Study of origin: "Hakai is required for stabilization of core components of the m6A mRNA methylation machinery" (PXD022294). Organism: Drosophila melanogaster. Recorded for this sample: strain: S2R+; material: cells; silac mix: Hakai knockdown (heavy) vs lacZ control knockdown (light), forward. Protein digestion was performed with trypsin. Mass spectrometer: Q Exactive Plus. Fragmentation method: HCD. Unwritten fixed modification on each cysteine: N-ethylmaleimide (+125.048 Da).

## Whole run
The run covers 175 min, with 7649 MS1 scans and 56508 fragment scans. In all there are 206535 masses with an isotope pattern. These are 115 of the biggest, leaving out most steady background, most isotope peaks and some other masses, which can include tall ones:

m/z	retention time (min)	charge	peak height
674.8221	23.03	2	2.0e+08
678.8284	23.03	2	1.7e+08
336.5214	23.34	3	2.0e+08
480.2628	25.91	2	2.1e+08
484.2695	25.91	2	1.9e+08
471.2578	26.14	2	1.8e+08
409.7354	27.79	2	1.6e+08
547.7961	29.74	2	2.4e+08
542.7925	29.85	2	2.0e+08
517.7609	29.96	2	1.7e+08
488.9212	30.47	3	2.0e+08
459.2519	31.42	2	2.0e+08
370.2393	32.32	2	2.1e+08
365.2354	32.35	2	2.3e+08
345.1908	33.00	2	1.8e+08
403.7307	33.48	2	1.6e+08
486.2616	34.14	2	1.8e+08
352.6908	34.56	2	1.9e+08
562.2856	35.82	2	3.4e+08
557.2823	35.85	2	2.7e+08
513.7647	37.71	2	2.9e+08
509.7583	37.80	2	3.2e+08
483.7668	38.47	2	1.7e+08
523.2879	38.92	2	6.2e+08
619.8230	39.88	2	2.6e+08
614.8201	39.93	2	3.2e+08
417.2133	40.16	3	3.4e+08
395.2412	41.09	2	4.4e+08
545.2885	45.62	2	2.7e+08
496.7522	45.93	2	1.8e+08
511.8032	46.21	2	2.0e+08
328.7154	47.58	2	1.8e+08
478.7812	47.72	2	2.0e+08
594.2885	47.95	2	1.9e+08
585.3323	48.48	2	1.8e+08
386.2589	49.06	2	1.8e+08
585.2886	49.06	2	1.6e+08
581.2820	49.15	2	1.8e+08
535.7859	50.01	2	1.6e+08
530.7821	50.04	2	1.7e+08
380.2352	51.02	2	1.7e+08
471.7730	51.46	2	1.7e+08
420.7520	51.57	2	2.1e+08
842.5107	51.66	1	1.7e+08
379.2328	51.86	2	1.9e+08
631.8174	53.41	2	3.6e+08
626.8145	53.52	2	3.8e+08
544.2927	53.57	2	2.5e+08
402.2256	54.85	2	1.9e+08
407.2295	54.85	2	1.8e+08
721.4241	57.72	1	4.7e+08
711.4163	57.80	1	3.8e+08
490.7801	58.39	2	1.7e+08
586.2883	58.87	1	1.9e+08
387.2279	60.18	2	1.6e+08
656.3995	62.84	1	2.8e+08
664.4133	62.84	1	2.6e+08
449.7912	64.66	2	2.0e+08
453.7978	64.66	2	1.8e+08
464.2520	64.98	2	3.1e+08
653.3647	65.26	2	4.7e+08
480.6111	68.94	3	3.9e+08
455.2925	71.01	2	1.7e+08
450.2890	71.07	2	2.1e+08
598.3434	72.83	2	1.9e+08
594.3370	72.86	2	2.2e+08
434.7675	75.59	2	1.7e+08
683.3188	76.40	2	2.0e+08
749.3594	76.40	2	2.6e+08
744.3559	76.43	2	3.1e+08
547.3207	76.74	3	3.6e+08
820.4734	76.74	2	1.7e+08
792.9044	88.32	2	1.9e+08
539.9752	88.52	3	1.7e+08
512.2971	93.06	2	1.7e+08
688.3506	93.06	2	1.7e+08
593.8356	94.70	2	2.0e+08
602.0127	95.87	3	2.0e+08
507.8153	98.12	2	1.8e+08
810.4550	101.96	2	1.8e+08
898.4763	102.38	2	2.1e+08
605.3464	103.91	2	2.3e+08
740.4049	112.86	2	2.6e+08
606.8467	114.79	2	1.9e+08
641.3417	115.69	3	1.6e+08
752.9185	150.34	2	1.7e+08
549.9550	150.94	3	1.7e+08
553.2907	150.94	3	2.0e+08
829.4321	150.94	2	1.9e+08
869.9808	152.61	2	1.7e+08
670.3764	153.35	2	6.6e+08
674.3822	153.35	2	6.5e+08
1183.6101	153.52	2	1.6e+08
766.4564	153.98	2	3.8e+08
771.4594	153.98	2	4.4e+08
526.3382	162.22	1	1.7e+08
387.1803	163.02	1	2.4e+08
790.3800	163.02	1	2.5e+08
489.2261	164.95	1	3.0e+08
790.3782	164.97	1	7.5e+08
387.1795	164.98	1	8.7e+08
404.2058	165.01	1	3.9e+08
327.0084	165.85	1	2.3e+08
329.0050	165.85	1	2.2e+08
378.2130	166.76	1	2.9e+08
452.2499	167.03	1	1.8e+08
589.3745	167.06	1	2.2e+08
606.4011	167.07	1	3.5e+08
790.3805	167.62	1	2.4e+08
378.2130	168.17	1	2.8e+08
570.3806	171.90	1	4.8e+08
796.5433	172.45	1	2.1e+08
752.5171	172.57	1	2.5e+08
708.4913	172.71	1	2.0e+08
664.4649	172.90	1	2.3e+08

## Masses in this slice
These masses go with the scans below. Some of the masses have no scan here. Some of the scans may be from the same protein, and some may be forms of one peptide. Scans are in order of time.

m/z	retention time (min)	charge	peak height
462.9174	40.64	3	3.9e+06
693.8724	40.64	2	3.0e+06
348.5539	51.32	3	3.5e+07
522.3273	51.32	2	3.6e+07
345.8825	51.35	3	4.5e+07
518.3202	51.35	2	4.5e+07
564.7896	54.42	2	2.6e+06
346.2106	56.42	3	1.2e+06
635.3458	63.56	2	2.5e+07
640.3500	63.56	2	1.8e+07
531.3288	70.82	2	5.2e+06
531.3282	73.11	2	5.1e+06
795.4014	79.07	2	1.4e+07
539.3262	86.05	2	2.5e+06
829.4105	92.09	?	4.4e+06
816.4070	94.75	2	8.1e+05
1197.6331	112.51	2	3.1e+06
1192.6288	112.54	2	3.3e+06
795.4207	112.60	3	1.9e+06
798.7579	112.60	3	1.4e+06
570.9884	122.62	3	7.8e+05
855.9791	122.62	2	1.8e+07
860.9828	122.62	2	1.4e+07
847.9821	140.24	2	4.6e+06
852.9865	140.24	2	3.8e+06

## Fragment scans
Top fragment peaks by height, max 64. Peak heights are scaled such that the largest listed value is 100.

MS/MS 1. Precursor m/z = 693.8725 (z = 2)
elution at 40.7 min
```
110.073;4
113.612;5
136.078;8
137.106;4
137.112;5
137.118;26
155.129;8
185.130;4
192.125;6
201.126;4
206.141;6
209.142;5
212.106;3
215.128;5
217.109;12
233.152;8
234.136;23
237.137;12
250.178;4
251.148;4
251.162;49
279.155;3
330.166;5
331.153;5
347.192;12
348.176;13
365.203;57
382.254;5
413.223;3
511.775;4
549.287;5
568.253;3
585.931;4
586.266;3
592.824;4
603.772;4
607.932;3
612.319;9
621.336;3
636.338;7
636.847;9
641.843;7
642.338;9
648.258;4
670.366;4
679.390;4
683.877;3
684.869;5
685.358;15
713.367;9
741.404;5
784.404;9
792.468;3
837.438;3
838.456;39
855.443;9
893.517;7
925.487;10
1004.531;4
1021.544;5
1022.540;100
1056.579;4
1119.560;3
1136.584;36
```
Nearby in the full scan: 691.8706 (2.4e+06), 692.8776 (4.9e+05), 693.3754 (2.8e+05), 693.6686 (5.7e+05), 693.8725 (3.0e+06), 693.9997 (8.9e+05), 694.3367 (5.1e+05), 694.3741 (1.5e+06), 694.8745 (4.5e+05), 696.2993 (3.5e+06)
Annotated peaks:
155.129: y1
382.254: y3
741.404: y6
838.456: y7
925.487: y8
1022.540: y9
511.775: y9(2+)
1136.584: y10
636.847: y11(2+)
251.162: b2
365.203: b3
549.287: b5
1004.531: y9-H2O
1119.560: y10-NH3
233.152: b2-H2O
234.136: b2-NH3
347.192: b3-H2O
348.176: b3-NH3
684.869: p-H2O(2+)
685.358: p-NH3(2+)
Best hit: NK[Label:13C(6)15N(2)]NPSPPFDQVK[Label:13C(6)15N(2)]
Reliability: 0.99
Source protein: Importin subunit alpha (Pen, P52295)

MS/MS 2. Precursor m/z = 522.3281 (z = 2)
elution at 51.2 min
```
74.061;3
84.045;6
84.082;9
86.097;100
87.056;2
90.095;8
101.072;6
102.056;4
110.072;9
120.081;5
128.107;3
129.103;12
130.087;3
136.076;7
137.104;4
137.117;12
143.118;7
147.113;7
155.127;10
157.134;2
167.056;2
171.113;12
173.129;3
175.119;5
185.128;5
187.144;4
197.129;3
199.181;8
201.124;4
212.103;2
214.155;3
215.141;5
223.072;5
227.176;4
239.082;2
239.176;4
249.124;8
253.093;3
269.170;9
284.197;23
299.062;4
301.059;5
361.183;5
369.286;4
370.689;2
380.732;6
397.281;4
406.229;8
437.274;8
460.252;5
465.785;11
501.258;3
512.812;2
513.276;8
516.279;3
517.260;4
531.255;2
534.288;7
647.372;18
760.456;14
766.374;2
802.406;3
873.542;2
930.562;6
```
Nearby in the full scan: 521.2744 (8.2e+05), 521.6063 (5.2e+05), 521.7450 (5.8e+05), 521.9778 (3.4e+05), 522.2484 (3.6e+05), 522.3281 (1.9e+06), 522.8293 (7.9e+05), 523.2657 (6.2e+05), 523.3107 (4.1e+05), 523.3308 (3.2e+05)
Annotated peaks:
155.127: y1
269.170: y2
406.229: y3
534.288: y4
647.372: y5
760.456: y6
380.732: y6(2+)
873.542: y7
437.274: y7(2+)
930.562: y8
465.785: y8(2+)
171.113: b2
284.197: b3
397.281: b4
137.117: y1-H2O
516.279: y4-H2O
517.260: y4-NH3
143.118: a2
369.286: a4
199.181: internal LL-CO
227.176: internal LL
84.045: imm(Q-NH3)
86.097: imm(L/I)
87.056: imm(N)
101.072: imm(Q)
110.072: imm(H)
Best hit: LGLLLQHNK[Label:13C(6)15N(2)]
Reliability: 0.99
Source protein: Importin subunit alpha (Pen, P52295)

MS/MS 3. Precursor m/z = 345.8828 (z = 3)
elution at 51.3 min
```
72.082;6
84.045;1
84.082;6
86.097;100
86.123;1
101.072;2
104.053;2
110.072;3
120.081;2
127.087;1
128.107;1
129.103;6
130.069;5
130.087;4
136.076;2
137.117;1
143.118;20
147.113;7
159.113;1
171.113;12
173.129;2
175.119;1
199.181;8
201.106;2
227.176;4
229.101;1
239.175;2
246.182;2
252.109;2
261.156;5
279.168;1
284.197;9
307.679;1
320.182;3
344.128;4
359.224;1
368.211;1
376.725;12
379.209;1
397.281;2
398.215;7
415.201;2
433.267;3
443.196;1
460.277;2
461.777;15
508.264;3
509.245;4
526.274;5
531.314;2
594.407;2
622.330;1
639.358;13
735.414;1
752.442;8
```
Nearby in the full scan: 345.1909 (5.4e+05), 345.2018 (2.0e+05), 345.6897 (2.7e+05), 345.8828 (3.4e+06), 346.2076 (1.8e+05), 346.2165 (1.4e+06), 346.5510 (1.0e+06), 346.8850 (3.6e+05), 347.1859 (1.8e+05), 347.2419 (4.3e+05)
Against scan 2, this peptide measures about 8.02 Da lighter. Shared peaks include scan 2's b2, b3 and b4. Moved by the same mass: that scan's y1 to 147.113, y2 to 261.156, y3 to 398.215, y4 to 526.274, y5 to 639.358.
Annotated peaks:
147.113: y1
261.156: y2
398.215: y3
526.274: y4
639.358: y5
320.182: y5(2+)
752.442: y6
376.725: y6(2+)
433.267: y7(2+)
461.777: y8(2+)
171.113: b2
284.197: b3
397.281: b4
129.103: y1-H2O
130.087: y1-NH3
508.264: y4-H2O
509.245: y4-NH3
622.330: y5-NH3
735.414: y6-NH3
368.211: y6-NH3(2+)
143.118: a2
199.181: internal LL-CO
227.176: internal LL
252.109: internal HN
379.209: internal LQH
84.045: imm(Q-NH3)
84.082: imm(K-NH3)
86.097: imm(L/I)
101.072: imm(Q)
110.072: imm(H)
Best hit: LGLLLQHNK
Reliability: 0.99
Source protein: Importin subunit alpha (Pen, P52295)

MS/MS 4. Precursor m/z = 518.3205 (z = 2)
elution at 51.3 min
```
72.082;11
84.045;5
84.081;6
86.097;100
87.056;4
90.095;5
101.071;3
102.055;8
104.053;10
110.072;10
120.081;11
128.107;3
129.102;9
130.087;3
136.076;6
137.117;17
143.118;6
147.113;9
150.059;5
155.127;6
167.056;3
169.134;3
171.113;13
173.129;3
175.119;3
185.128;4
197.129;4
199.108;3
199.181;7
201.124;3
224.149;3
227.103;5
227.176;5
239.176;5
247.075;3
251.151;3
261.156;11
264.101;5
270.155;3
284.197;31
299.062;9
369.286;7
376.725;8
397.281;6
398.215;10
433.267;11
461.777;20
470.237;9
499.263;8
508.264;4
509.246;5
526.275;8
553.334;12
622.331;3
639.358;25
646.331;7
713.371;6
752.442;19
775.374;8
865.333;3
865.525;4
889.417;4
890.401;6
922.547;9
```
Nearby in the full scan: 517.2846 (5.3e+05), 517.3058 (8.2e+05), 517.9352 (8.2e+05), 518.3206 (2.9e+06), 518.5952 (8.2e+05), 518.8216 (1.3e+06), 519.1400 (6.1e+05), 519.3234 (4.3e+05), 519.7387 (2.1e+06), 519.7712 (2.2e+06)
The same neutral mass as scan 3, in a different charge state and at about the same time. Recurring here: scan 3's y2, y3, y4, y5, y6, y6(2+), y7(2+) and y8(2+).
Annotated peaks:
147.113: y1
261.156: y2
398.215: y3
526.275: y4
639.358: y5
752.442: y6
376.725: y6(2+)
865.525: y7
433.267: y7(2+)
922.547: y8
461.777: y8(2+)
171.113: b2
284.197: b3
397.281: b4
129.102: y1-H2O
130.087: y1-NH3
508.264: y4-H2O
509.246: y4-NH3
622.331: y5-NH3
143.118: a2
369.286: a4
199.181: internal LL-CO
227.176: internal LL
84.045: imm(Q-NH3)
84.081: imm(K-NH3)
86.097: imm(L/I)
87.056: imm(N)
101.071: imm(Q)
110.072: imm(H)
Best hit: LGLLLQHNK
Reliability: 0.99
Source protein: Importin subunit alpha (Pen, P52295)

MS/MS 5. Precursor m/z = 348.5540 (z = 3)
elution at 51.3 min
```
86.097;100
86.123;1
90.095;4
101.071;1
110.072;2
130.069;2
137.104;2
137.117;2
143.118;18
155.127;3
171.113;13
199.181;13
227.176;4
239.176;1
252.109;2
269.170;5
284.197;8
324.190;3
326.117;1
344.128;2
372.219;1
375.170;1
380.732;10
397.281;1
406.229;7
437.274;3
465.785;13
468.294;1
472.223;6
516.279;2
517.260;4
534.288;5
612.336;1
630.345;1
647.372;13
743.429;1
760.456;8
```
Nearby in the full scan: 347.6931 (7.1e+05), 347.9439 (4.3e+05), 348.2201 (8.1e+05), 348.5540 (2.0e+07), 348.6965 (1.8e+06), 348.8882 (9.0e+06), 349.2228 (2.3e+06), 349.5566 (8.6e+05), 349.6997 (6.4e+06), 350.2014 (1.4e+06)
Same neutral mass as scan 2, at another charge and at about the same time. Shared peaks include that scan's y2, y3, y4, y5, y6, y6(2+), y7(2+) and y8(2+).
Annotated peaks:
155.127: y1
269.170: y2
406.229: y3
534.288: y4
647.372: y5
324.190: y5(2+)
760.456: y6
380.732: y6(2+)
437.274: y7(2+)
465.785: y8(2+)
171.113: b2
284.197: b3
397.281: b4
137.117: y1-H2O
516.279: y4-H2O
517.260: y4-NH3
630.345: y5-NH3
743.429: y6-NH3
372.219: y6-NH3(2+)
143.118: a2
199.181: internal LL-CO
227.176: internal LL
252.109: internal HN
86.097: imm(L/I)
101.071: imm(Q)
110.072: imm(H)
Best hit: LGLLLQHNK[Label:13C(6)15N(2)]
Reliability: 0.99
Source protein: Importin subunit alpha (Pen, P52295)

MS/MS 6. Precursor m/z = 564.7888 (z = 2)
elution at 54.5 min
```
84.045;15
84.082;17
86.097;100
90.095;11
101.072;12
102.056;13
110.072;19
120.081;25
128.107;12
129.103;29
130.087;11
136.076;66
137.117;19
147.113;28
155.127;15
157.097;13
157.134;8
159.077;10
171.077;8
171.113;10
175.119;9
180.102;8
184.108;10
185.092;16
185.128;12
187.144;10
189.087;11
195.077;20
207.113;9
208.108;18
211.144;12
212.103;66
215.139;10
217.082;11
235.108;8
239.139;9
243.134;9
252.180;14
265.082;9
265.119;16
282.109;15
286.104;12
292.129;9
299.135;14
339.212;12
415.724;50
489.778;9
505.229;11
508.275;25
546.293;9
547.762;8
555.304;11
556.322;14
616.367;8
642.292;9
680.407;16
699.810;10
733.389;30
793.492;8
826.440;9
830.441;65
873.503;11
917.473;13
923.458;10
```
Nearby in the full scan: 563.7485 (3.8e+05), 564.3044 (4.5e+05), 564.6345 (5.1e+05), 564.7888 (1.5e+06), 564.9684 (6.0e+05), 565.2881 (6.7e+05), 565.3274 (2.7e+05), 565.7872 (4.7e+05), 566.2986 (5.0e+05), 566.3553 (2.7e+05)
Annotated peaks:
147.113: y1
733.389: y6
830.441: y7
415.724: y7(2+)
917.473: y8
212.103: b2
299.135: b3
129.103: y1-H2O
130.087: y1-NH3
195.077: b2-NH3
282.109: b3-NH3
184.108: a2
84.045: imm(Q-NH3)
84.082: imm(K-NH3)
101.072: imm(Q)
120.081: imm(F)
Best hit: NPSPPFDQVK
Reliability: 0.90
Source protein: Importin subunit alpha (Pen, P52295)

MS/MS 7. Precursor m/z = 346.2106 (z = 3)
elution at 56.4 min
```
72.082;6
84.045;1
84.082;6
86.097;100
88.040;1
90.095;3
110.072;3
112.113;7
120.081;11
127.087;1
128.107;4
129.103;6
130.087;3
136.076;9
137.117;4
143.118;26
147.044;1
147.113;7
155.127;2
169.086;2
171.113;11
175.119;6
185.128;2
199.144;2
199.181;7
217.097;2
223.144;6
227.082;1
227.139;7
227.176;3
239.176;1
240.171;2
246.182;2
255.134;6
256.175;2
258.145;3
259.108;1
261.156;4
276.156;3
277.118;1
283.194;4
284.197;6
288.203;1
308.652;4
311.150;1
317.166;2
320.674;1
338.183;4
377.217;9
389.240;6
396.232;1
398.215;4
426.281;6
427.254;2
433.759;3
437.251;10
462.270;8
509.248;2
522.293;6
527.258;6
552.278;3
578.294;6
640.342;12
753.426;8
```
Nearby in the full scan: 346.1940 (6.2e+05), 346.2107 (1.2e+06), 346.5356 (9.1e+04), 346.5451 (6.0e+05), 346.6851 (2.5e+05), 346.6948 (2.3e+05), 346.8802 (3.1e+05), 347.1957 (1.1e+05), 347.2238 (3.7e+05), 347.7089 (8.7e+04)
Compared with scan 3, this peptide measures about 0.98 Da heavier. Recurring here: that scan's b2, b3, y1, y2 and y3. Shifted by that mass, divided by the ion's charge: scan 3's y4 to 527.258, y5 to 640.342, y5(2+) to 320.674, y6 to 753.426, y6(2+) to 377.217.
Annotated peaks:
147.113: y1
261.156: y2
398.215: y3
527.258: y4
640.342: y5
320.674: y5(2+)
753.426: y6
377.217: y6(2+)
433.759: y7(2+)
462.270: y8(2+)
171.113: b2
284.197: b3
129.103: y1-H2O
130.087: y1-NH3
509.248: y4-H2O
143.118: a2
199.181: internal LL-CO
227.176: internal LL
84.082: imm(K-NH3)
86.097: imm(L/I)
110.072: imm(H)
Best hit: LGLLLQ[Deamidated]HNK
Reliability: 0.99
Source protein: Importin subunit alpha (Pen, P52295)

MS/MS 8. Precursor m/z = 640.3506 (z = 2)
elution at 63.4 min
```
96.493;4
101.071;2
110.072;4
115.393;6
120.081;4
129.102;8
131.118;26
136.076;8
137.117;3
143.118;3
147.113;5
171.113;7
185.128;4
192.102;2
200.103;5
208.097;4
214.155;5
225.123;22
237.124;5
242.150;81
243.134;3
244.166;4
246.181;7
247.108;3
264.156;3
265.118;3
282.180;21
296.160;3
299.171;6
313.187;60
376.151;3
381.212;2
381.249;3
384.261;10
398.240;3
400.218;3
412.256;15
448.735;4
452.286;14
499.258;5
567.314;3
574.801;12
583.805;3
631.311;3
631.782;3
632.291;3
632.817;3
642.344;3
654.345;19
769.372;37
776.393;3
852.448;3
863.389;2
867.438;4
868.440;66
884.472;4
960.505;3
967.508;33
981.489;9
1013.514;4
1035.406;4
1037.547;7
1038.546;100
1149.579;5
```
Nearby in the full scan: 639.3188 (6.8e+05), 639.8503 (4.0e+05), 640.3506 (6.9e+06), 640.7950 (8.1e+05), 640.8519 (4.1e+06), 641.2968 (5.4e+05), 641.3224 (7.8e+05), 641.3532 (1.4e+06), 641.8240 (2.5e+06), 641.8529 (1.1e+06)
Annotated peaks:
185.128: y1
282.180: y2
381.249: y3
452.286: y4
567.314: y5
654.345: y6
769.372: y7
868.440: y8
967.508: y9
1038.546: y10
583.805: y11(2+)
242.150: b2
313.187: b3
412.256: b4
1149.579: y11-NH3
574.801: y11-H2O(2+)
225.123: b2-NH3
296.160: b3-NH3
981.489: b10-NH3
214.155: a2
384.261: a4
143.118: internal AV-CO
171.113: internal AV
200.103: internal QA
299.171: internal QAV
398.240: internal QAVV
101.071: imm(Q)
Best hit: IQAVVDSDAVPR[Label:13C(6)15N(4)]
Reliability: 0.99
Source protein: Importin subunit alpha (Pen, P52295)

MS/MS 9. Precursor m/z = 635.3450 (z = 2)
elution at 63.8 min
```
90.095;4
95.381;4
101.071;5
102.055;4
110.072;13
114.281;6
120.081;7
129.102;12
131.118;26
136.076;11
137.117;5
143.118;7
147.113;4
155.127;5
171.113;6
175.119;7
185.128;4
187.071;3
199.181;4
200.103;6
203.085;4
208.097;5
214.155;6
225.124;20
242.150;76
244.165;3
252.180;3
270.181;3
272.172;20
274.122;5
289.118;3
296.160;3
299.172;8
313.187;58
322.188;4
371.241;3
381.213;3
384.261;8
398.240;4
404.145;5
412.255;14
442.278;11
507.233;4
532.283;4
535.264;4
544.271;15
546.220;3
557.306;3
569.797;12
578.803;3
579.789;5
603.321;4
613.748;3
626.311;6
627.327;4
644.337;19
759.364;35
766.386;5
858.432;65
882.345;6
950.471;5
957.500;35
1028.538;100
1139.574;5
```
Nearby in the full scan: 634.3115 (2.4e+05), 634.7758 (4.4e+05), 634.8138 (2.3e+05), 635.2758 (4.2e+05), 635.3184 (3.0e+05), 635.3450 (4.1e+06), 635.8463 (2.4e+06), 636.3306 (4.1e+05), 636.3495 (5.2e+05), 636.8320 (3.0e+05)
Compared with scan 8, the neutral mass is about 10.01 Da lighter. Shared peaks include scan 8's b2, b3 and b4. Moved by the same mass: scan 8's y1 to 175.119, y2 to 272.172, y3 to 371.241, y4 to 442.278, y5 to 557.306.
Annotated peaks:
175.119: y1
272.172: y2
371.241: y3
442.278: y4
557.306: y5
644.337: y6
759.364: y7
858.432: y8
957.500: y9
1028.538: y10
578.803: y11(2+)
242.150: b2
313.187: b3
412.255: b4
1139.574: y11-NH3
569.797: y11-H2O(2+)
225.124: b2-NH3
296.160: b3-NH3
214.155: a2
384.261: a4
143.118: internal AV-CO
171.113: internal AV
187.071: internal DA
200.103: internal QA
270.181: internal AVV
299.172: internal QAV
398.240: internal QAVV
101.071: imm(Q)
Best hit: IQAVVDSDAVPR
Reliability: 0.99
Source protein: Importin subunit alpha (Pen, P52295)

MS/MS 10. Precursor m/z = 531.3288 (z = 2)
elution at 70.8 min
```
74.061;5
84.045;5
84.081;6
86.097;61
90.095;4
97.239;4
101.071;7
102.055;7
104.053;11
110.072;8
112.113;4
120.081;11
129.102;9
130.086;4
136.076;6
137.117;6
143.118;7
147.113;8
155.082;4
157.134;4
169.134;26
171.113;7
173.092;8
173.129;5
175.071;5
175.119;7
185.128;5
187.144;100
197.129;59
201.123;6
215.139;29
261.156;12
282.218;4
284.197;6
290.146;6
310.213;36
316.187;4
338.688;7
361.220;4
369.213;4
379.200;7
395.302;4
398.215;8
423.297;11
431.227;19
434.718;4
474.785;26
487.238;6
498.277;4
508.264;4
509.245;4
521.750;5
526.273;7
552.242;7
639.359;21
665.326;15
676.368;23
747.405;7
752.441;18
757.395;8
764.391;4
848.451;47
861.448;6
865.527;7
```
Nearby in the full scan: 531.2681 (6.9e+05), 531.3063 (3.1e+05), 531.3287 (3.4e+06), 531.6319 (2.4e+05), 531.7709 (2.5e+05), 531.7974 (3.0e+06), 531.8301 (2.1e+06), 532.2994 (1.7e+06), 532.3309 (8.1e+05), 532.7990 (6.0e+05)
Compared with scan 3, this peptide measures about 26.02 Da heavier. The peaks in common include that scan's y1, y2, y3, y4, y5 and y6. Moved by the same mass: that scan's b2 to 197.129, b3 to 310.213, b4 to 423.297.
Annotated peaks:
147.113: y1
261.156: y2
398.215: y3
526.273: y4
639.359: y5
752.441: y6
865.527: y7
197.129: b2
310.213: b3
423.297: b4
129.102: y1-H2O
130.086: y1-NH3
508.264: y4-H2O
509.245: y4-NH3
112.113: a1
169.134: a2
282.218: a3
395.302: a4
284.197: internal GLL
84.045: imm(Q-NH3)
84.081: imm(K-NH3)
86.097: imm(L/I)
101.071: imm(Q)
110.072: imm(H)
Best hit: [Delta:H(2)C(2)]-LGLLLQHNK
Reliability: 0.65
Source protein: Importin subunit alpha (Pen, P52295), if the peptide is right

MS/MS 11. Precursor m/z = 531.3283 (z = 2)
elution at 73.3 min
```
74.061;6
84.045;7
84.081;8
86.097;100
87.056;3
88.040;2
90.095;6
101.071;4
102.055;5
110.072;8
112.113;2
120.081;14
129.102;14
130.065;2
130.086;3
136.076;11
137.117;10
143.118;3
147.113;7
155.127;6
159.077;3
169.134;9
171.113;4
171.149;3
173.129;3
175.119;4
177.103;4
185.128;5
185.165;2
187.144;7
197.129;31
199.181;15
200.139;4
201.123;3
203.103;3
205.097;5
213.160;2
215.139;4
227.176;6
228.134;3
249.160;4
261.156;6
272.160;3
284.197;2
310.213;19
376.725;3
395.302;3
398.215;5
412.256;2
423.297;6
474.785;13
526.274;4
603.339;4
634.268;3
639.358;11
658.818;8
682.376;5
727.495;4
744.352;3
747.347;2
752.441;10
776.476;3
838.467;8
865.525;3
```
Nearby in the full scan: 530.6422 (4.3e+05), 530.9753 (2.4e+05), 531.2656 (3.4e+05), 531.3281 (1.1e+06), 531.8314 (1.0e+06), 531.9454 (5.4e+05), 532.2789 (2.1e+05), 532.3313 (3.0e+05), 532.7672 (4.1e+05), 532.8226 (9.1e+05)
Relative to scan 3, the neutral mass is about 26.02 Da heavier. Recurring here: scan 3's y1, y2, y3, y4, y5, y6 and y6(2+). Moved by the same mass: that scan's b2 to 197.129, b3 to 310.213, b4 to 423.297.
Annotated peaks:
147.113: y1
261.156: y2
398.215: y3
526.274: y4
639.358: y5
752.441: y6
376.725: y6(2+)
865.525: y7
197.129: b2
310.213: b3
423.297: b4
129.102: y1-H2O
130.086: y1-NH3
112.113: a1
169.134: a2
395.302: a4
143.118: internal GL-CO
171.113: internal GL
199.181: internal LL-CO
227.176: internal LL
284.197: internal GLL
84.045: imm(Q-NH3)
84.081: imm(K-NH3)
86.097: imm(L/I)
87.056: imm(N)
101.071: imm(Q)
110.072: imm(H)
Best hit: [Delta:H(2)C(2)]-LGLLLQHNK
Reliability: 0.70
Source protein: Importin subunit alpha (Pen, P52295), if the peptide is right

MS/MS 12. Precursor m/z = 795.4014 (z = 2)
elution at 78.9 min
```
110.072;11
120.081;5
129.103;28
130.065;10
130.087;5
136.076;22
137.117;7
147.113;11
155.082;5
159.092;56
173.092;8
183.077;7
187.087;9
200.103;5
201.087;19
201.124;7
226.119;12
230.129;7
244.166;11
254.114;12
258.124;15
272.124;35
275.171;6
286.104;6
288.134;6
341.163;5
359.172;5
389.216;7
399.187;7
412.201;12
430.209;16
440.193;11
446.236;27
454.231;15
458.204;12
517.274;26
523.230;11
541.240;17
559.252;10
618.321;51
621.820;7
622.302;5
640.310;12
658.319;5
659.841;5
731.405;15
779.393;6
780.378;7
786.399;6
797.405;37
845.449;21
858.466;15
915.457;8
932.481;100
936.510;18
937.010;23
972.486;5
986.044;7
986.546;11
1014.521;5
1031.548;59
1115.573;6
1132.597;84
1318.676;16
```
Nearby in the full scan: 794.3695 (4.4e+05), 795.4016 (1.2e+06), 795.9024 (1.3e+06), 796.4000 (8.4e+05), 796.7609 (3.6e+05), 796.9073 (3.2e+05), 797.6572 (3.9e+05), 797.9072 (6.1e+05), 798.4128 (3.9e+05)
Annotated peaks:
147.113: y1
275.171: y2
389.216: y3
446.236: y4
517.274: y5
618.321: y6
731.405: y7
845.449: y8
932.481: y9
1031.548: y10
1132.597: y11
1318.676: y12
659.841: y12(2+)
201.087: b2
272.124: b3
458.204: b4
559.252: b5
658.319: b6
972.486: b9
129.103: y1-H2O
130.087: y1-NH3
915.457: y9-NH3
1014.521: y10-NH3
1115.573: y11-NH3
183.077: b2-H2O
254.114: b3-H2O
440.193: b4-H2O
541.240: b5-H2O
640.310: b6-H2O
173.092: a2
430.209: a4
786.399: p-H2O(2+)
201.124: internal TV
230.129: internal AW-CO
258.124: internal AW
288.134: internal WT
341.163: internal AWT-H2O
359.172: internal AWT
159.092: imm(W)
Best hit: EAAWTVSNITAGNQK
Reliability: 0.99
Source protein: Importin subunit alpha (Pen, P52295)

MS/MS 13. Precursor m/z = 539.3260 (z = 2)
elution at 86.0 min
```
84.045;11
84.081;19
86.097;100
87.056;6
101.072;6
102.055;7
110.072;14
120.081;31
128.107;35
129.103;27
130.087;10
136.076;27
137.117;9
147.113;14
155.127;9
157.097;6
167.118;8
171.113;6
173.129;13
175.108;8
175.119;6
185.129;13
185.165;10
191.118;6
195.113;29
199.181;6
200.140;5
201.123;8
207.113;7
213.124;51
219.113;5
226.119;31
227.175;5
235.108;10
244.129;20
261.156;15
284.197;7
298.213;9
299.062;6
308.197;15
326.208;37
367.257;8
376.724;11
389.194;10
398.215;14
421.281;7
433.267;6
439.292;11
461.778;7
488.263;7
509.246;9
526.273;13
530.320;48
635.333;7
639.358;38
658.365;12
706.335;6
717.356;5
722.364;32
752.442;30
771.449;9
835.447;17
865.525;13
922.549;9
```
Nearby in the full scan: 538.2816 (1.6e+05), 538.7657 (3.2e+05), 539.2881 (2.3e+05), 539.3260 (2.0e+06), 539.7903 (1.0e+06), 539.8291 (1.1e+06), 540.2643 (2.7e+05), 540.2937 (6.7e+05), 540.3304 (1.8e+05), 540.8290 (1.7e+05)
Relative to scan 3, this peptide measures about 42.01 Da heavier. The peaks in common include scan 3's y2, y3, y4, y5, y6, y6(2+), y7(2+) and y8(2+). Shifted by that mass: scan 3's b2 to 213.124, b3 to 326.208, b4 to 439.292.
Annotated peaks:
147.113: y1
261.156: y2
398.215: y3
526.273: y4
639.358: y5
752.442: y6
376.724: y6(2+)
865.525: y7
433.267: y7(2+)
922.549: y8
461.778: y8(2+)
213.124: b2
326.208: b3
439.292: b4
129.103: y1-H2O
130.087: y1-NH3
244.129: y2-NH3
509.246: y4-NH3
195.113: b2-H2O
308.197: b3-H2O
421.281: b4-H2O
128.107: a1
185.129: a2
298.213: a3
530.320: p-H2O(2+)
171.113: internal GL
199.181: internal LL-CO
227.175: internal LL
284.197: internal GLL
84.045: imm(Q-NH3)
84.081: imm(K-NH3)
86.097: imm(L/I)
87.056: imm(N)
101.072: imm(Q)
110.072: imm(H)
Best hit: [Acetyl]-LGLLLQHNK
Reliability: 0.85
Source protein: Importin subunit alpha (Pen, P52295)

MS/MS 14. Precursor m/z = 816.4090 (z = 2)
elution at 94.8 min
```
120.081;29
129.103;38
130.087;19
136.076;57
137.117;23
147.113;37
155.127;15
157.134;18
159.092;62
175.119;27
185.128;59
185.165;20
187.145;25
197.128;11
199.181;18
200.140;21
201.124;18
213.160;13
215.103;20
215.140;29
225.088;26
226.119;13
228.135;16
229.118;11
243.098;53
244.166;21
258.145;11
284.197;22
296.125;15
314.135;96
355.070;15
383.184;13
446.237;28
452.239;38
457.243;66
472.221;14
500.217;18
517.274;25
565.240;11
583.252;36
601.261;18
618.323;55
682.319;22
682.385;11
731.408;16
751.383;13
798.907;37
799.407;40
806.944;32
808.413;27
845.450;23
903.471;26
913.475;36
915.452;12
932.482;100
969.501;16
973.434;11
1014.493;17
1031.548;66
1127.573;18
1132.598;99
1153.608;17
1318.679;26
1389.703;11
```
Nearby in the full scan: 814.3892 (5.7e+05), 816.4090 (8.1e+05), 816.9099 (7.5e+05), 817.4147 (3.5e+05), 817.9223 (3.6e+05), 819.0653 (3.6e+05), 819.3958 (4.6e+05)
Against scan 12, this peptide measures about 42.02 Da heavier. Recurring here: scan 12's y5, y6, y7, y8, y9, y10, y11 and y12. Shifted by that mass: that scan's b2 to 243.098, b3 to 314.135, b4 to 500.217, b5 to 601.261, b9 to 1014.493.
Annotated peaks:
147.113: y1
446.237: y4
517.274: y5
618.323: y6
731.408: y7
845.450: y8
932.482: y9
1031.548: y10
1132.598: y11
1318.679: y12
1389.703: y13
243.098: b2
314.135: b3
500.217: b4
601.261: b5
1014.493: b9
129.103: y1-H2O
130.087: y1-NH3
258.145: y2-NH3
915.452: y9-NH3
225.088: b2-H2O
296.125: b3-H2O
583.252: b5-H2O
682.319: b6-H2O
215.103: a2
472.221: a4
187.145: internal IT-CO
197.128: internal IT-H2O
200.140: internal NI-CO
201.124: internal TV
215.140: internal IT
228.135: internal NI
159.092: imm(W)
Best hit: [Acetyl]-EAAWTVSNITAGNQK
Reliability: 0.80
Source protein: Importin subunit alpha (Pen, P52295), if the peptide is right

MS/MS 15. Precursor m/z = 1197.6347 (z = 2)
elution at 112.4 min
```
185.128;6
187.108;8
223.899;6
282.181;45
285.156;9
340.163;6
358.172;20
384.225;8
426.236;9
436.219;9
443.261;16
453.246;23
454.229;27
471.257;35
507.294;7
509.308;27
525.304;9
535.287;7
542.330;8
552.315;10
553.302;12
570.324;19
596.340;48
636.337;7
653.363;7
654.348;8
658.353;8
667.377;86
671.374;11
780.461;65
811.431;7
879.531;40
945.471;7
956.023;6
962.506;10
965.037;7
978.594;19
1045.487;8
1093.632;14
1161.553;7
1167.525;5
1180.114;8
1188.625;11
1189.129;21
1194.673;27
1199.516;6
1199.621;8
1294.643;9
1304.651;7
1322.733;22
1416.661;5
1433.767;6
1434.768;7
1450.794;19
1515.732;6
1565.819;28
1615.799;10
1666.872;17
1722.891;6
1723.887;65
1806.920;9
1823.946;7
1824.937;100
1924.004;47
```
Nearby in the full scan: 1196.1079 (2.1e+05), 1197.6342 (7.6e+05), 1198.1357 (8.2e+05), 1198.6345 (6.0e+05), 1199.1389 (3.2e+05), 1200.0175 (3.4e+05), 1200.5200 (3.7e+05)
Annotated peaks:
185.128: y1
282.181: y2
509.308: y5
596.340: y6
667.377: y7
780.461: y8
879.531: y9
978.594: y10
1093.632: y11
1194.673: y12
1322.733: y13
1450.794: y14
1565.819: y15
1666.872: y16
1723.887: y17
1824.937: y18
1924.004: y19
962.506: y19(2+)
187.108: b2
358.172: b4
471.257: b5
570.324: b6
671.374: b7
1416.661: b14
1515.732: b15
1433.767: y14-NH3
1806.920: y18-H2O
340.163: b4-H2O
453.246: b5-H2O
454.229: b5-NH3
552.315: b6-H2O
553.302: b6-NH3
653.363: b7-H2O
654.348: b7-NH3
811.431: b9-H2O
443.261: a5
542.330: a6
1188.625: p-H2O(2+)
1189.129: p-NH3(2+)
285.156: internal GNI
384.225: internal VGNI
1434.768: y14-NH3 M+1
Best hit: SVGNIVTGTDQQTDVVIASGGLPR[Label:13C(6)15N(4)]
Reliability: 0.99
Source protein: Importin subunit alpha (Pen, P52295)

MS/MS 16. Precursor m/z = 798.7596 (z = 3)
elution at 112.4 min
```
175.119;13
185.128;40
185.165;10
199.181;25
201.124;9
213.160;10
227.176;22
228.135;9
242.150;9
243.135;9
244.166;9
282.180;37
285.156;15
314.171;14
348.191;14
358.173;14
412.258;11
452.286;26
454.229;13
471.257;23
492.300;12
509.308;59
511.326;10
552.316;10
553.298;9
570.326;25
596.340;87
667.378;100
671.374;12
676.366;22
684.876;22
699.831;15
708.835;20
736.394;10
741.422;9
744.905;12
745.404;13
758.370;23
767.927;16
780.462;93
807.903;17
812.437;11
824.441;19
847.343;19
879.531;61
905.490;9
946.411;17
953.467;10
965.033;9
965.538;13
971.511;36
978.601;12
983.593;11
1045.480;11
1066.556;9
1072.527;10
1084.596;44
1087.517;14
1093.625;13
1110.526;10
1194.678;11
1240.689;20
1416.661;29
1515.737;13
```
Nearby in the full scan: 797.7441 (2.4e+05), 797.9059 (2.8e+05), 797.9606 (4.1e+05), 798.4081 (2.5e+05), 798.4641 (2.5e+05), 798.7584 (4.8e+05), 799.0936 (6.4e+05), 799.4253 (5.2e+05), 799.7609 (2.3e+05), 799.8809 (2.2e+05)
Same neutral mass as scan 15, at another charge and at about the same time. Recurring here: that scan's y5, y6, y7, y8, y9, y10, y11 and y12.
Annotated peaks:
185.128: y1
282.180: y2
452.286: y4
509.308: y5
596.340: y6
667.378: y7
780.462: y8
879.531: y9
978.601: y10
1093.625: y11
1194.678: y12
358.173: b4
471.257: b5
570.326: b6
671.374: b7
1072.527: b11
1416.661: b14
1515.737: b15
454.229: b5-NH3
552.316: b6-H2O
553.298: b6-NH3
185.165: internal IV-CO
201.124: internal VT
213.160: internal IV
228.135: internal NI
285.156: internal GNI
314.171: internal DVV
Best hit: SVGNIVTGTDQQTDVVIASGGLPR[Label:13C(6)15N(4)]
Reliability: 0.99
Source protein: Importin subunit alpha (Pen, P52295)

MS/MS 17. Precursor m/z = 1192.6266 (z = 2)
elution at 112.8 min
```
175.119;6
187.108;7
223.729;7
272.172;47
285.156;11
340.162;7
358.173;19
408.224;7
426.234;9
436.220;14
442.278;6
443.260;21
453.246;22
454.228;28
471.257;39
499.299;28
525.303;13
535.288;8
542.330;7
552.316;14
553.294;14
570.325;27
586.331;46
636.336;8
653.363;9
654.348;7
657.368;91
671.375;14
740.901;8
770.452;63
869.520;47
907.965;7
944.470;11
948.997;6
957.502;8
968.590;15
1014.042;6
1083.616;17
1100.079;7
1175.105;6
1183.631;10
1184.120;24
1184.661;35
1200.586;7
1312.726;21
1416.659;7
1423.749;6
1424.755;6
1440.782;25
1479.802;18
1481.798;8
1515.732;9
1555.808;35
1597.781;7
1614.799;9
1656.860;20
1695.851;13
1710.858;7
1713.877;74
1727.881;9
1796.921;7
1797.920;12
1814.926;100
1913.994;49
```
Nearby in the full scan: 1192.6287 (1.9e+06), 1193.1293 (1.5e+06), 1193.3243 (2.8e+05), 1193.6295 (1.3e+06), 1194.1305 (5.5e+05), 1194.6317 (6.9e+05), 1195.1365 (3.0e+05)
Against scan 15, the neutral mass is about 10.02 Da lighter. Shared peaks include scan 15's b2, b4, b5, b6, b7, b14 and b15. Moved by the same mass: scan 15's y2 to 272.172, y5 to 499.299, y6 to 586.331, y7 to 657.368, y8 to 770.452.
Annotated peaks:
175.119: y1
272.172: y2
442.278: y4
499.299: y5
586.331: y6
657.368: y7
770.452: y8
869.520: y9
968.590: y10
1083.616: y11
1184.661: y12
1312.726: y13
1440.782: y14
1555.808: y15
1656.860: y16
1713.877: y17
1814.926: y18
907.965: y18(2+)
1913.994: y19
957.502: y19(2+)
1014.042: y20(2+)
187.108: b2
358.173: b4
471.257: b5
570.325: b6
671.375: b7
944.470: b10
1200.586: b12
1416.659: b14
1515.732: b15
1614.799: b16
1727.881: b17
1423.749: y14-NH3
1796.921: y18-H2O
340.162: b4-H2O
453.246: b5-H2O
454.228: b5-NH3
552.316: b6-H2O
553.294: b6-NH3
653.363: b7-H2O
654.348: b7-NH3
1597.781: b16-NH3
1710.858: b17-NH3
443.260: a5
542.330: a6
1184.120: p-NH3(2+)
285.156: internal GNI
1424.755: y14-NH3 M+1
1797.920: y18-H2O M+1
Best hit: SVGNIVTGTDQQTDVVIASGGLPR
Reliability: 0.99
Source protein: Importin subunit alpha (Pen, P52295)

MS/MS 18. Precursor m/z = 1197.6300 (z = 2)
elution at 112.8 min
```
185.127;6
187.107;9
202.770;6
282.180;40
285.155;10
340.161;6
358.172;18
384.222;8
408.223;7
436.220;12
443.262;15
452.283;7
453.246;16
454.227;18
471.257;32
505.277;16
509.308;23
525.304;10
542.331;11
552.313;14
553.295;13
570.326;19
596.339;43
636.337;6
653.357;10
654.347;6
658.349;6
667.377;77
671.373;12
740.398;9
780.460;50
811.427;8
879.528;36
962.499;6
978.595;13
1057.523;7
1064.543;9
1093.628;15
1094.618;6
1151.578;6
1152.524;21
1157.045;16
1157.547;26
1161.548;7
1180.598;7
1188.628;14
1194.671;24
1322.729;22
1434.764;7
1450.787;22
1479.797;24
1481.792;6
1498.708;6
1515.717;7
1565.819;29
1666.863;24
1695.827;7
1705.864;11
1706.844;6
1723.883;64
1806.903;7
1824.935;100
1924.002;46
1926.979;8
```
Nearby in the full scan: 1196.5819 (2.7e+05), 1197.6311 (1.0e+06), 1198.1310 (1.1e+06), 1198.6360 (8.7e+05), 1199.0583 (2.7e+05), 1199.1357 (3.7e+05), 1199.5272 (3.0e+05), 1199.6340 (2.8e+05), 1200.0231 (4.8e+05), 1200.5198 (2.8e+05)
The same precursor as scan 15 and at about the same time. The peaks in common include scan 15's y13, y14, y15, y16, y17, y18, y19 and y19(2+).
Annotated peaks:
185.127: y1
282.180: y2
452.283: y4
509.308: y5
596.339: y6
667.377: y7
780.460: y8
879.528: y9
978.595: y10
1093.628: y11
1194.671: y12
1322.729: y13
1450.787: y14
1565.819: y15
1666.863: y16
1723.883: y17
1824.935: y18
1924.002: y19
962.499: y19(2+)
187.107: b2
358.172: b4
471.257: b5
570.326: b6
671.373: b7
1515.717: b15
1705.864: y17-H2O
1706.844: y17-NH3
340.161: b4-H2O
453.246: b5-H2O
454.227: b5-NH3
552.313: b6-H2O
553.295: b6-NH3
653.357: b7-H2O
654.347: b7-NH3
811.427: b9-H2O
1498.708: b15-NH3
443.262: a5
542.331: a6
1188.628: p-H2O(2+)
285.155: internal GNI
384.222: internal VGNI
Best hit: SVGNIVTGTDQQTDVVIASGGLPR[Label:13C(6)15N(4)]
Reliability: 0.99
Source protein: Importin subunit alpha (Pen, P52295)

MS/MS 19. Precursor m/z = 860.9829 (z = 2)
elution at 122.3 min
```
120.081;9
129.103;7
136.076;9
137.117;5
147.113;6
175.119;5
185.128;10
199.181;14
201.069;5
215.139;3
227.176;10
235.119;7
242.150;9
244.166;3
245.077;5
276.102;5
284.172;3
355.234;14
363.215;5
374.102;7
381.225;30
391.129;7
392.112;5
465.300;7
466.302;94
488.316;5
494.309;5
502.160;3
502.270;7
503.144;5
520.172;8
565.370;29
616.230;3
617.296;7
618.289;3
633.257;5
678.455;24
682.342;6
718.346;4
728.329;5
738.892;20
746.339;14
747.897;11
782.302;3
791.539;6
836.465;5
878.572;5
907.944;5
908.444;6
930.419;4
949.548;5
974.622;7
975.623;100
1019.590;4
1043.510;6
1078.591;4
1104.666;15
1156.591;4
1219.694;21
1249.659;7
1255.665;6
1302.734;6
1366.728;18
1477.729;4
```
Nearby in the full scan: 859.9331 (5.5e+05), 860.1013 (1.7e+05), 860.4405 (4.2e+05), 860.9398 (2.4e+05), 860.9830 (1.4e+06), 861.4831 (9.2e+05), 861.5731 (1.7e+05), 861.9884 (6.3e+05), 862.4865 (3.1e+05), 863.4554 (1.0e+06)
Annotated peaks:
185.128: y1
466.302: y4
565.370: y5
678.455: y6
791.539: y7
878.572: y8
975.623: y9
488.316: y9(2+)
1104.666: y10
1219.694: y11
1366.728: y12
747.897: y13(2+)
227.176: b2
355.234: b3
502.270: b4
617.296: b5
746.339: b6
930.419: b8
1043.510: b9
1156.591: b10
1255.665: b11
1302.734: y12-CH4SO
738.892: y13-H2O(2+)
682.342: b6-CH4SO
728.329: b6-H2O
199.181: a2
718.346: a6
242.150: internal LQ
245.077: internal DE
276.102: internal QM[Oxidation]
374.102: internal M[Oxidation]DE-H2O
391.129: internal QM[Oxidation]D
392.112: internal M[Oxidation]DE
520.172: internal QM[Oxidation]DE
Best hit: LLQM[Oxidation]DEPSIIVPALR[Label:13C(6)15N(4)]
Reliability: 0.99
Source protein: Importin subunit alpha (Pen, P52295)

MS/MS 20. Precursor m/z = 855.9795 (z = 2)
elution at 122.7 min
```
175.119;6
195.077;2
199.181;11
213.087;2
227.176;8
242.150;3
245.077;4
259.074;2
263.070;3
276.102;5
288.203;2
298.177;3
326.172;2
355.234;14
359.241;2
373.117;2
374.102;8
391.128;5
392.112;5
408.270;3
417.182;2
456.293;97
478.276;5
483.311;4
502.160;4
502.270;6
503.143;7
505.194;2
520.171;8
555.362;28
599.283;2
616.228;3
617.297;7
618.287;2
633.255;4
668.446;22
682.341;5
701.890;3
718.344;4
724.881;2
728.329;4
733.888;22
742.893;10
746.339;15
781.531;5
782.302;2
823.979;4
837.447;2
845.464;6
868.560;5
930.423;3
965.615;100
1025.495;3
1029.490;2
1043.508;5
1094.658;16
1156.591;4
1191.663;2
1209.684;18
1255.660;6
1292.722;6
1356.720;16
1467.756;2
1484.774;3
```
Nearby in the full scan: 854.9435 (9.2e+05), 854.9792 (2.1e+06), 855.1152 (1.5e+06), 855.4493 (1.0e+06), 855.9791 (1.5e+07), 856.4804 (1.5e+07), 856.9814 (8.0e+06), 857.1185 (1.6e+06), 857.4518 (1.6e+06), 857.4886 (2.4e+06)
Against scan 19, the neutral mass is about 10.01 Da lighter. Shared peaks include that scan's b3, b4, b5, b6, b8, b9, b10 and b11. Moved by the same mass: that scan's y1 to 175.119, y4 to 456.293, y5 to 555.362, y6 to 668.446, y7 to 781.531.
Annotated peaks:
175.119: y1
288.203: y2
359.241: y3
456.293: y4
555.362: y5
668.446: y6
781.531: y7
868.560: y8
965.615: y9
483.311: y9(2+)
1094.658: y10
1209.684: y11
1356.720: y12
1484.774: y13
742.893: y13(2+)
227.176: b2
355.234: b3
502.270: b4
617.297: b5
746.339: b6
930.423: b8
1043.508: b9
1156.591: b10
1255.660: b11
1191.663: y11-H2O
1292.722: y12-CH4SO
1467.756: y13-NH3
733.888: y13-H2O(2+)
599.283: b5-H2O
682.341: b6-CH4SO
728.329: b6-H2O
1025.495: b9-H2O
199.181: a2
718.344: a6
823.979: p-CH4SO(2+)
242.150: internal LQ
245.077: internal DE
263.070: internal M[Oxidation]D
276.102: internal QM[Oxidation]
298.177: internal PSI
374.102: internal M[Oxidation]DE-H2O
391.128: internal QM[Oxidation]D
392.112: internal M[Oxidation]DE
520.171: internal QM[Oxidation]DE
Best hit: LLQM[Oxidation]DEPSIIVPALR
Reliability: 0.99
Source protein: Importin subunit alpha (Pen, P52295)

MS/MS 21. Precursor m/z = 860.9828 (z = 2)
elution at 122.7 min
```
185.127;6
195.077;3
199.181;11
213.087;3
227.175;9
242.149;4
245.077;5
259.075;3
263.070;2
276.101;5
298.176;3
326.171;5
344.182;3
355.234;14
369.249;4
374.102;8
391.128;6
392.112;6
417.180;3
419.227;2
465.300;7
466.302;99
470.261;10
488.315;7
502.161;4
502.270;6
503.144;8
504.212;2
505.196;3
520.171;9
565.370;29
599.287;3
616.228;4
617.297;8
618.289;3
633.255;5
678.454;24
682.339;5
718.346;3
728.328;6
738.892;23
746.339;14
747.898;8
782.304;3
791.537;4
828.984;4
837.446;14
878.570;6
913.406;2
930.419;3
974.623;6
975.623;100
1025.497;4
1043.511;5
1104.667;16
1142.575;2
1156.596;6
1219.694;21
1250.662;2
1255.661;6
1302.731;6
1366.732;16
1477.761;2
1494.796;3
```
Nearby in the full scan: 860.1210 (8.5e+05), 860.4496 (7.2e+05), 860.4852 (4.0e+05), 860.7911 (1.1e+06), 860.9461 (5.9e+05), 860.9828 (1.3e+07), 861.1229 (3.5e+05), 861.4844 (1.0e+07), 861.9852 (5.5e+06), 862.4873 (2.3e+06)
The same precursor as scan 19 and at about the same time. Recurring here: scan 19's y7, y8, y9, y9(2+), y10, y11, y12 and y13(2+).
Annotated peaks:
185.127: y1
369.249: y3
466.302: y4
565.370: y5
678.454: y6
791.537: y7
878.570: y8
975.623: y9
488.315: y9(2+)
1104.667: y10
1219.694: y11
1366.732: y12
1494.796: y13
747.898: y13(2+)
227.175: b2
355.234: b3
502.270: b4
617.297: b5
746.339: b6
930.419: b8
1043.511: b9
1156.596: b10
1255.661: b11
1302.731: y12-CH4SO
1477.761: y13-NH3
738.892: y13-H2O(2+)
599.287: b5-H2O
682.339: b6-CH4SO
728.328: b6-H2O
913.406: b8-NH3
1025.497: b9-H2O
199.181: a2
718.346: a6
828.984: p-CH4SO(2+)
242.149: internal LQ
245.077: internal DE
263.070: internal M[Oxidation]D
276.101: internal QM[Oxidation]
298.176: internal PSI
374.102: internal M[Oxidation]DE-H2O
391.128: internal QM[Oxidation]D
392.112: internal M[Oxidation]DE
504.212: internal LQM[Oxidation]D
520.171: internal QM[Oxidation]DE
Best hit: LLQM[Oxidation]DEPSIIVPALR[Label:13C(6)15N(4)]
Reliability: 0.99
Source protein: Importin subunit alpha (Pen, P52295)

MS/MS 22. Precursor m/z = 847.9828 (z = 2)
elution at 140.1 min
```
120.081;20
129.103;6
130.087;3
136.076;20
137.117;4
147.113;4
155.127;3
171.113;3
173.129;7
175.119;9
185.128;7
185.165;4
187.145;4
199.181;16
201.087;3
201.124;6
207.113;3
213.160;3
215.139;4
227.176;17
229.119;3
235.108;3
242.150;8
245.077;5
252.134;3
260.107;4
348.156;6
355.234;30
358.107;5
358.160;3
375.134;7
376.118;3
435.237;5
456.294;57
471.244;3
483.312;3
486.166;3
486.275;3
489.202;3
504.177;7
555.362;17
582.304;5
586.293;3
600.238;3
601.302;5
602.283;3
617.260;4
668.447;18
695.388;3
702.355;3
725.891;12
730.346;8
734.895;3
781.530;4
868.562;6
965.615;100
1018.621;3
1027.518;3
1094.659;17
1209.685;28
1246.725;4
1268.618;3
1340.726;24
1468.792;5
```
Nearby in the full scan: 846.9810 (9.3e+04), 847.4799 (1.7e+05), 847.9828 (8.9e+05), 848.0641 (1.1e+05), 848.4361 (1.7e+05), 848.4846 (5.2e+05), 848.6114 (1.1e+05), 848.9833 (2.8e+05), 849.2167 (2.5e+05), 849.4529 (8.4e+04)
Against scan 20, the neutral mass is about 15.99 Da lighter. Recurring here: scan 20's y5, y6, y7, y8, y9, y9(2+), y10 and y11. Shifted by that mass: that scan's b4 to 486.275, b5 to 601.302, b6 to 730.346, b9 to 1027.518, y12 to 1340.726.
Annotated peaks:
175.119: y1
456.294: y4
555.362: y5
668.447: y6
781.530: y7
868.562: y8
965.615: y9
483.312: y9(2+)
1094.659: y10
1209.685: y11
1340.726: y12
1468.792: y13
734.895: y13(2+)
227.176: b2
355.234: b3
486.275: b4
601.302: b5
730.346: b6
1027.518: b9
725.891: y13-H2O(2+)
199.181: a2
702.355: a6
173.129: internal SI-CO
185.128: internal AL
185.165: internal IV-CO
201.124: internal SI
213.160: internal IV
242.150: internal LQ
245.077: internal DE
260.107: internal QM
358.107: internal MDE-H2O
375.134: internal QMD
376.118: internal MDE
504.177: internal QMDE
Best hit: LLQMDEPSIIVPALR
Reliability: 0.99
Source protein: Importin subunit alpha (Pen, P52295)

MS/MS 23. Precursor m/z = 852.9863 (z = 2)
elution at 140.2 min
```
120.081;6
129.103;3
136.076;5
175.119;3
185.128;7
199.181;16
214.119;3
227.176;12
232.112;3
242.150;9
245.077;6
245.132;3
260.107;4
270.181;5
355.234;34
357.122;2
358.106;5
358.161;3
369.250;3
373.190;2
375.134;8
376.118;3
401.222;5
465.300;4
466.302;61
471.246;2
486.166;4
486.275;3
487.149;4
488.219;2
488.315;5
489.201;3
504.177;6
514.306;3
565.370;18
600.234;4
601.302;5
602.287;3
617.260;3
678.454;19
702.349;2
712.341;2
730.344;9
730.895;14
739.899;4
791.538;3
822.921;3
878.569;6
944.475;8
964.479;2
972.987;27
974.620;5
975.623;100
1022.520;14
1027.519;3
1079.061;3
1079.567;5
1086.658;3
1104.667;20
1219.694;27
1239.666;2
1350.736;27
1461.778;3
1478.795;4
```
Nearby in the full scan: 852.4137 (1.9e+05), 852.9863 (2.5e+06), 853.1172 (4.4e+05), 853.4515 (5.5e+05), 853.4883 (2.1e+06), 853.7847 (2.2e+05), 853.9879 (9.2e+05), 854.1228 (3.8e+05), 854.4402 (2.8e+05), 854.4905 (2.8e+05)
Relative to scan 22, this peptide measures about 10.01 Da heavier. The peaks in common include scan 22's b2, b3, b4, b5, b6 and b9. Moved by the same mass: scan 22's y1 to 185.128, y4 to 466.302, y5 to 565.370, y6 to 678.454, y7 to 791.538.
Annotated peaks:
185.128: y1
369.250: y3
466.302: y4
565.370: y5
678.454: y6
791.538: y7
878.569: y8
975.623: y9
488.315: y9(2+)
1104.667: y10
1219.694: y11
1350.736: y12
1478.795: y13
739.899: y13(2+)
227.176: b2
355.234: b3
486.275: b4
601.302: b5
730.344: b6
1027.519: b9
1239.666: b11
1086.658: y10-H2O
1461.778: y13-NH3
730.895: y13-H2O(2+)
199.181: a2
702.349: a6
232.112: internal QM-CO
242.150: internal LQ
245.077: internal DE
260.107: internal QM
358.106: internal MDE-H2O
373.190: internal LQM
375.134: internal QMD
376.118: internal MDE
488.219: internal LQMD
504.177: internal QMDE
Best hit: LLQMDEPSIIVPALR[Label:13C(6)15N(4)]
Reliability: 0.99
Source protein: Importin subunit alpha (Pen, P52295)

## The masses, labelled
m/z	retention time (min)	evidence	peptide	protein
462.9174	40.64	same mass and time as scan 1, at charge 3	NK[Label:13C(6)15N(2)]NPSPPFDQVK[Label:13C(6)15N(2)]	Pen
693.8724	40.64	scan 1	NK[Label:13C(6)15N(2)]NPSPPFDQVK[Label:13C(6)15N(2)]	Pen
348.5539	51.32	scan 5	LGLLLQHNK[Label:13C(6)15N(2)]	Pen
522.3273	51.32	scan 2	LGLLLQHNK[Label:13C(6)15N(2)]	Pen
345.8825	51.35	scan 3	LGLLLQHNK	Pen
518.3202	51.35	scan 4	LGLLLQHNK	Pen
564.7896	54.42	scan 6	NPSPPFDQVK	Pen
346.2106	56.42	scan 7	LGLLLQ[Deamidated]HNK	Pen
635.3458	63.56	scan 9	IQAVVDSDAVPR	Pen
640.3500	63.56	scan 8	IQAVVDSDAVPR[Label:13C(6)15N(4)]	Pen
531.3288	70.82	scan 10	[Delta:H(2)C(2)]-LGLLLQHNK (uncertain)	Pen, if the peptide is right
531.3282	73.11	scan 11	[Delta:H(2)C(2)]-LGLLLQHNK (uncertain)	Pen, if the peptide is right
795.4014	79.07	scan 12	EAAWTVSNITAGNQK	Pen
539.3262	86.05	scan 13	[Acetyl]-LGLLLQHNK	Pen
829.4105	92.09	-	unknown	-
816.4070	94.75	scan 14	[Acetyl]-EAAWTVSNITAGNQK (uncertain)	Pen, if the peptide is right
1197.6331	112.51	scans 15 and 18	SVGNIVTGTDQQTDVVIASGGLPR[Label:13C(6)15N(4)]	Pen
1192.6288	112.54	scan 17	SVGNIVTGTDQQTDVVIASGGLPR	Pen
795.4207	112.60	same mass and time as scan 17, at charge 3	SVGNIVTGTDQQTDVVIASGGLPR	Pen
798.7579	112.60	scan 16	SVGNIVTGTDQQTDVVIASGGLPR[Label:13C(6)15N(4)]	Pen
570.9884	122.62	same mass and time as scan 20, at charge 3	LLQM[Oxidation]DEPSIIVPALR	Pen
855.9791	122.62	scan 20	LLQM[Oxidation]DEPSIIVPALR	Pen
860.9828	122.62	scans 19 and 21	LLQM[Oxidation]DEPSIIVPALR[Label:13C(6)15N(4)]	Pen
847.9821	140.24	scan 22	LLQMDEPSIIVPALR	Pen
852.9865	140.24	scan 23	LLQMDEPSIIVPALR[Label:13C(6)15N(4)]	Pen

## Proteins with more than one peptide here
- Scans 1, 2, 3, 4, 5, 6, 7, 8, 9, 12, 13, 15, 16, 17, 18, 19, 20, 21, 22 and 23: 7 peptides of Importin subunit alpha (Pen, P52295). These scans cover residues 228-239, 275-286, 290-337 and 343-357 of its 522 residues. Scans 10, 11 and 14 may belong here too.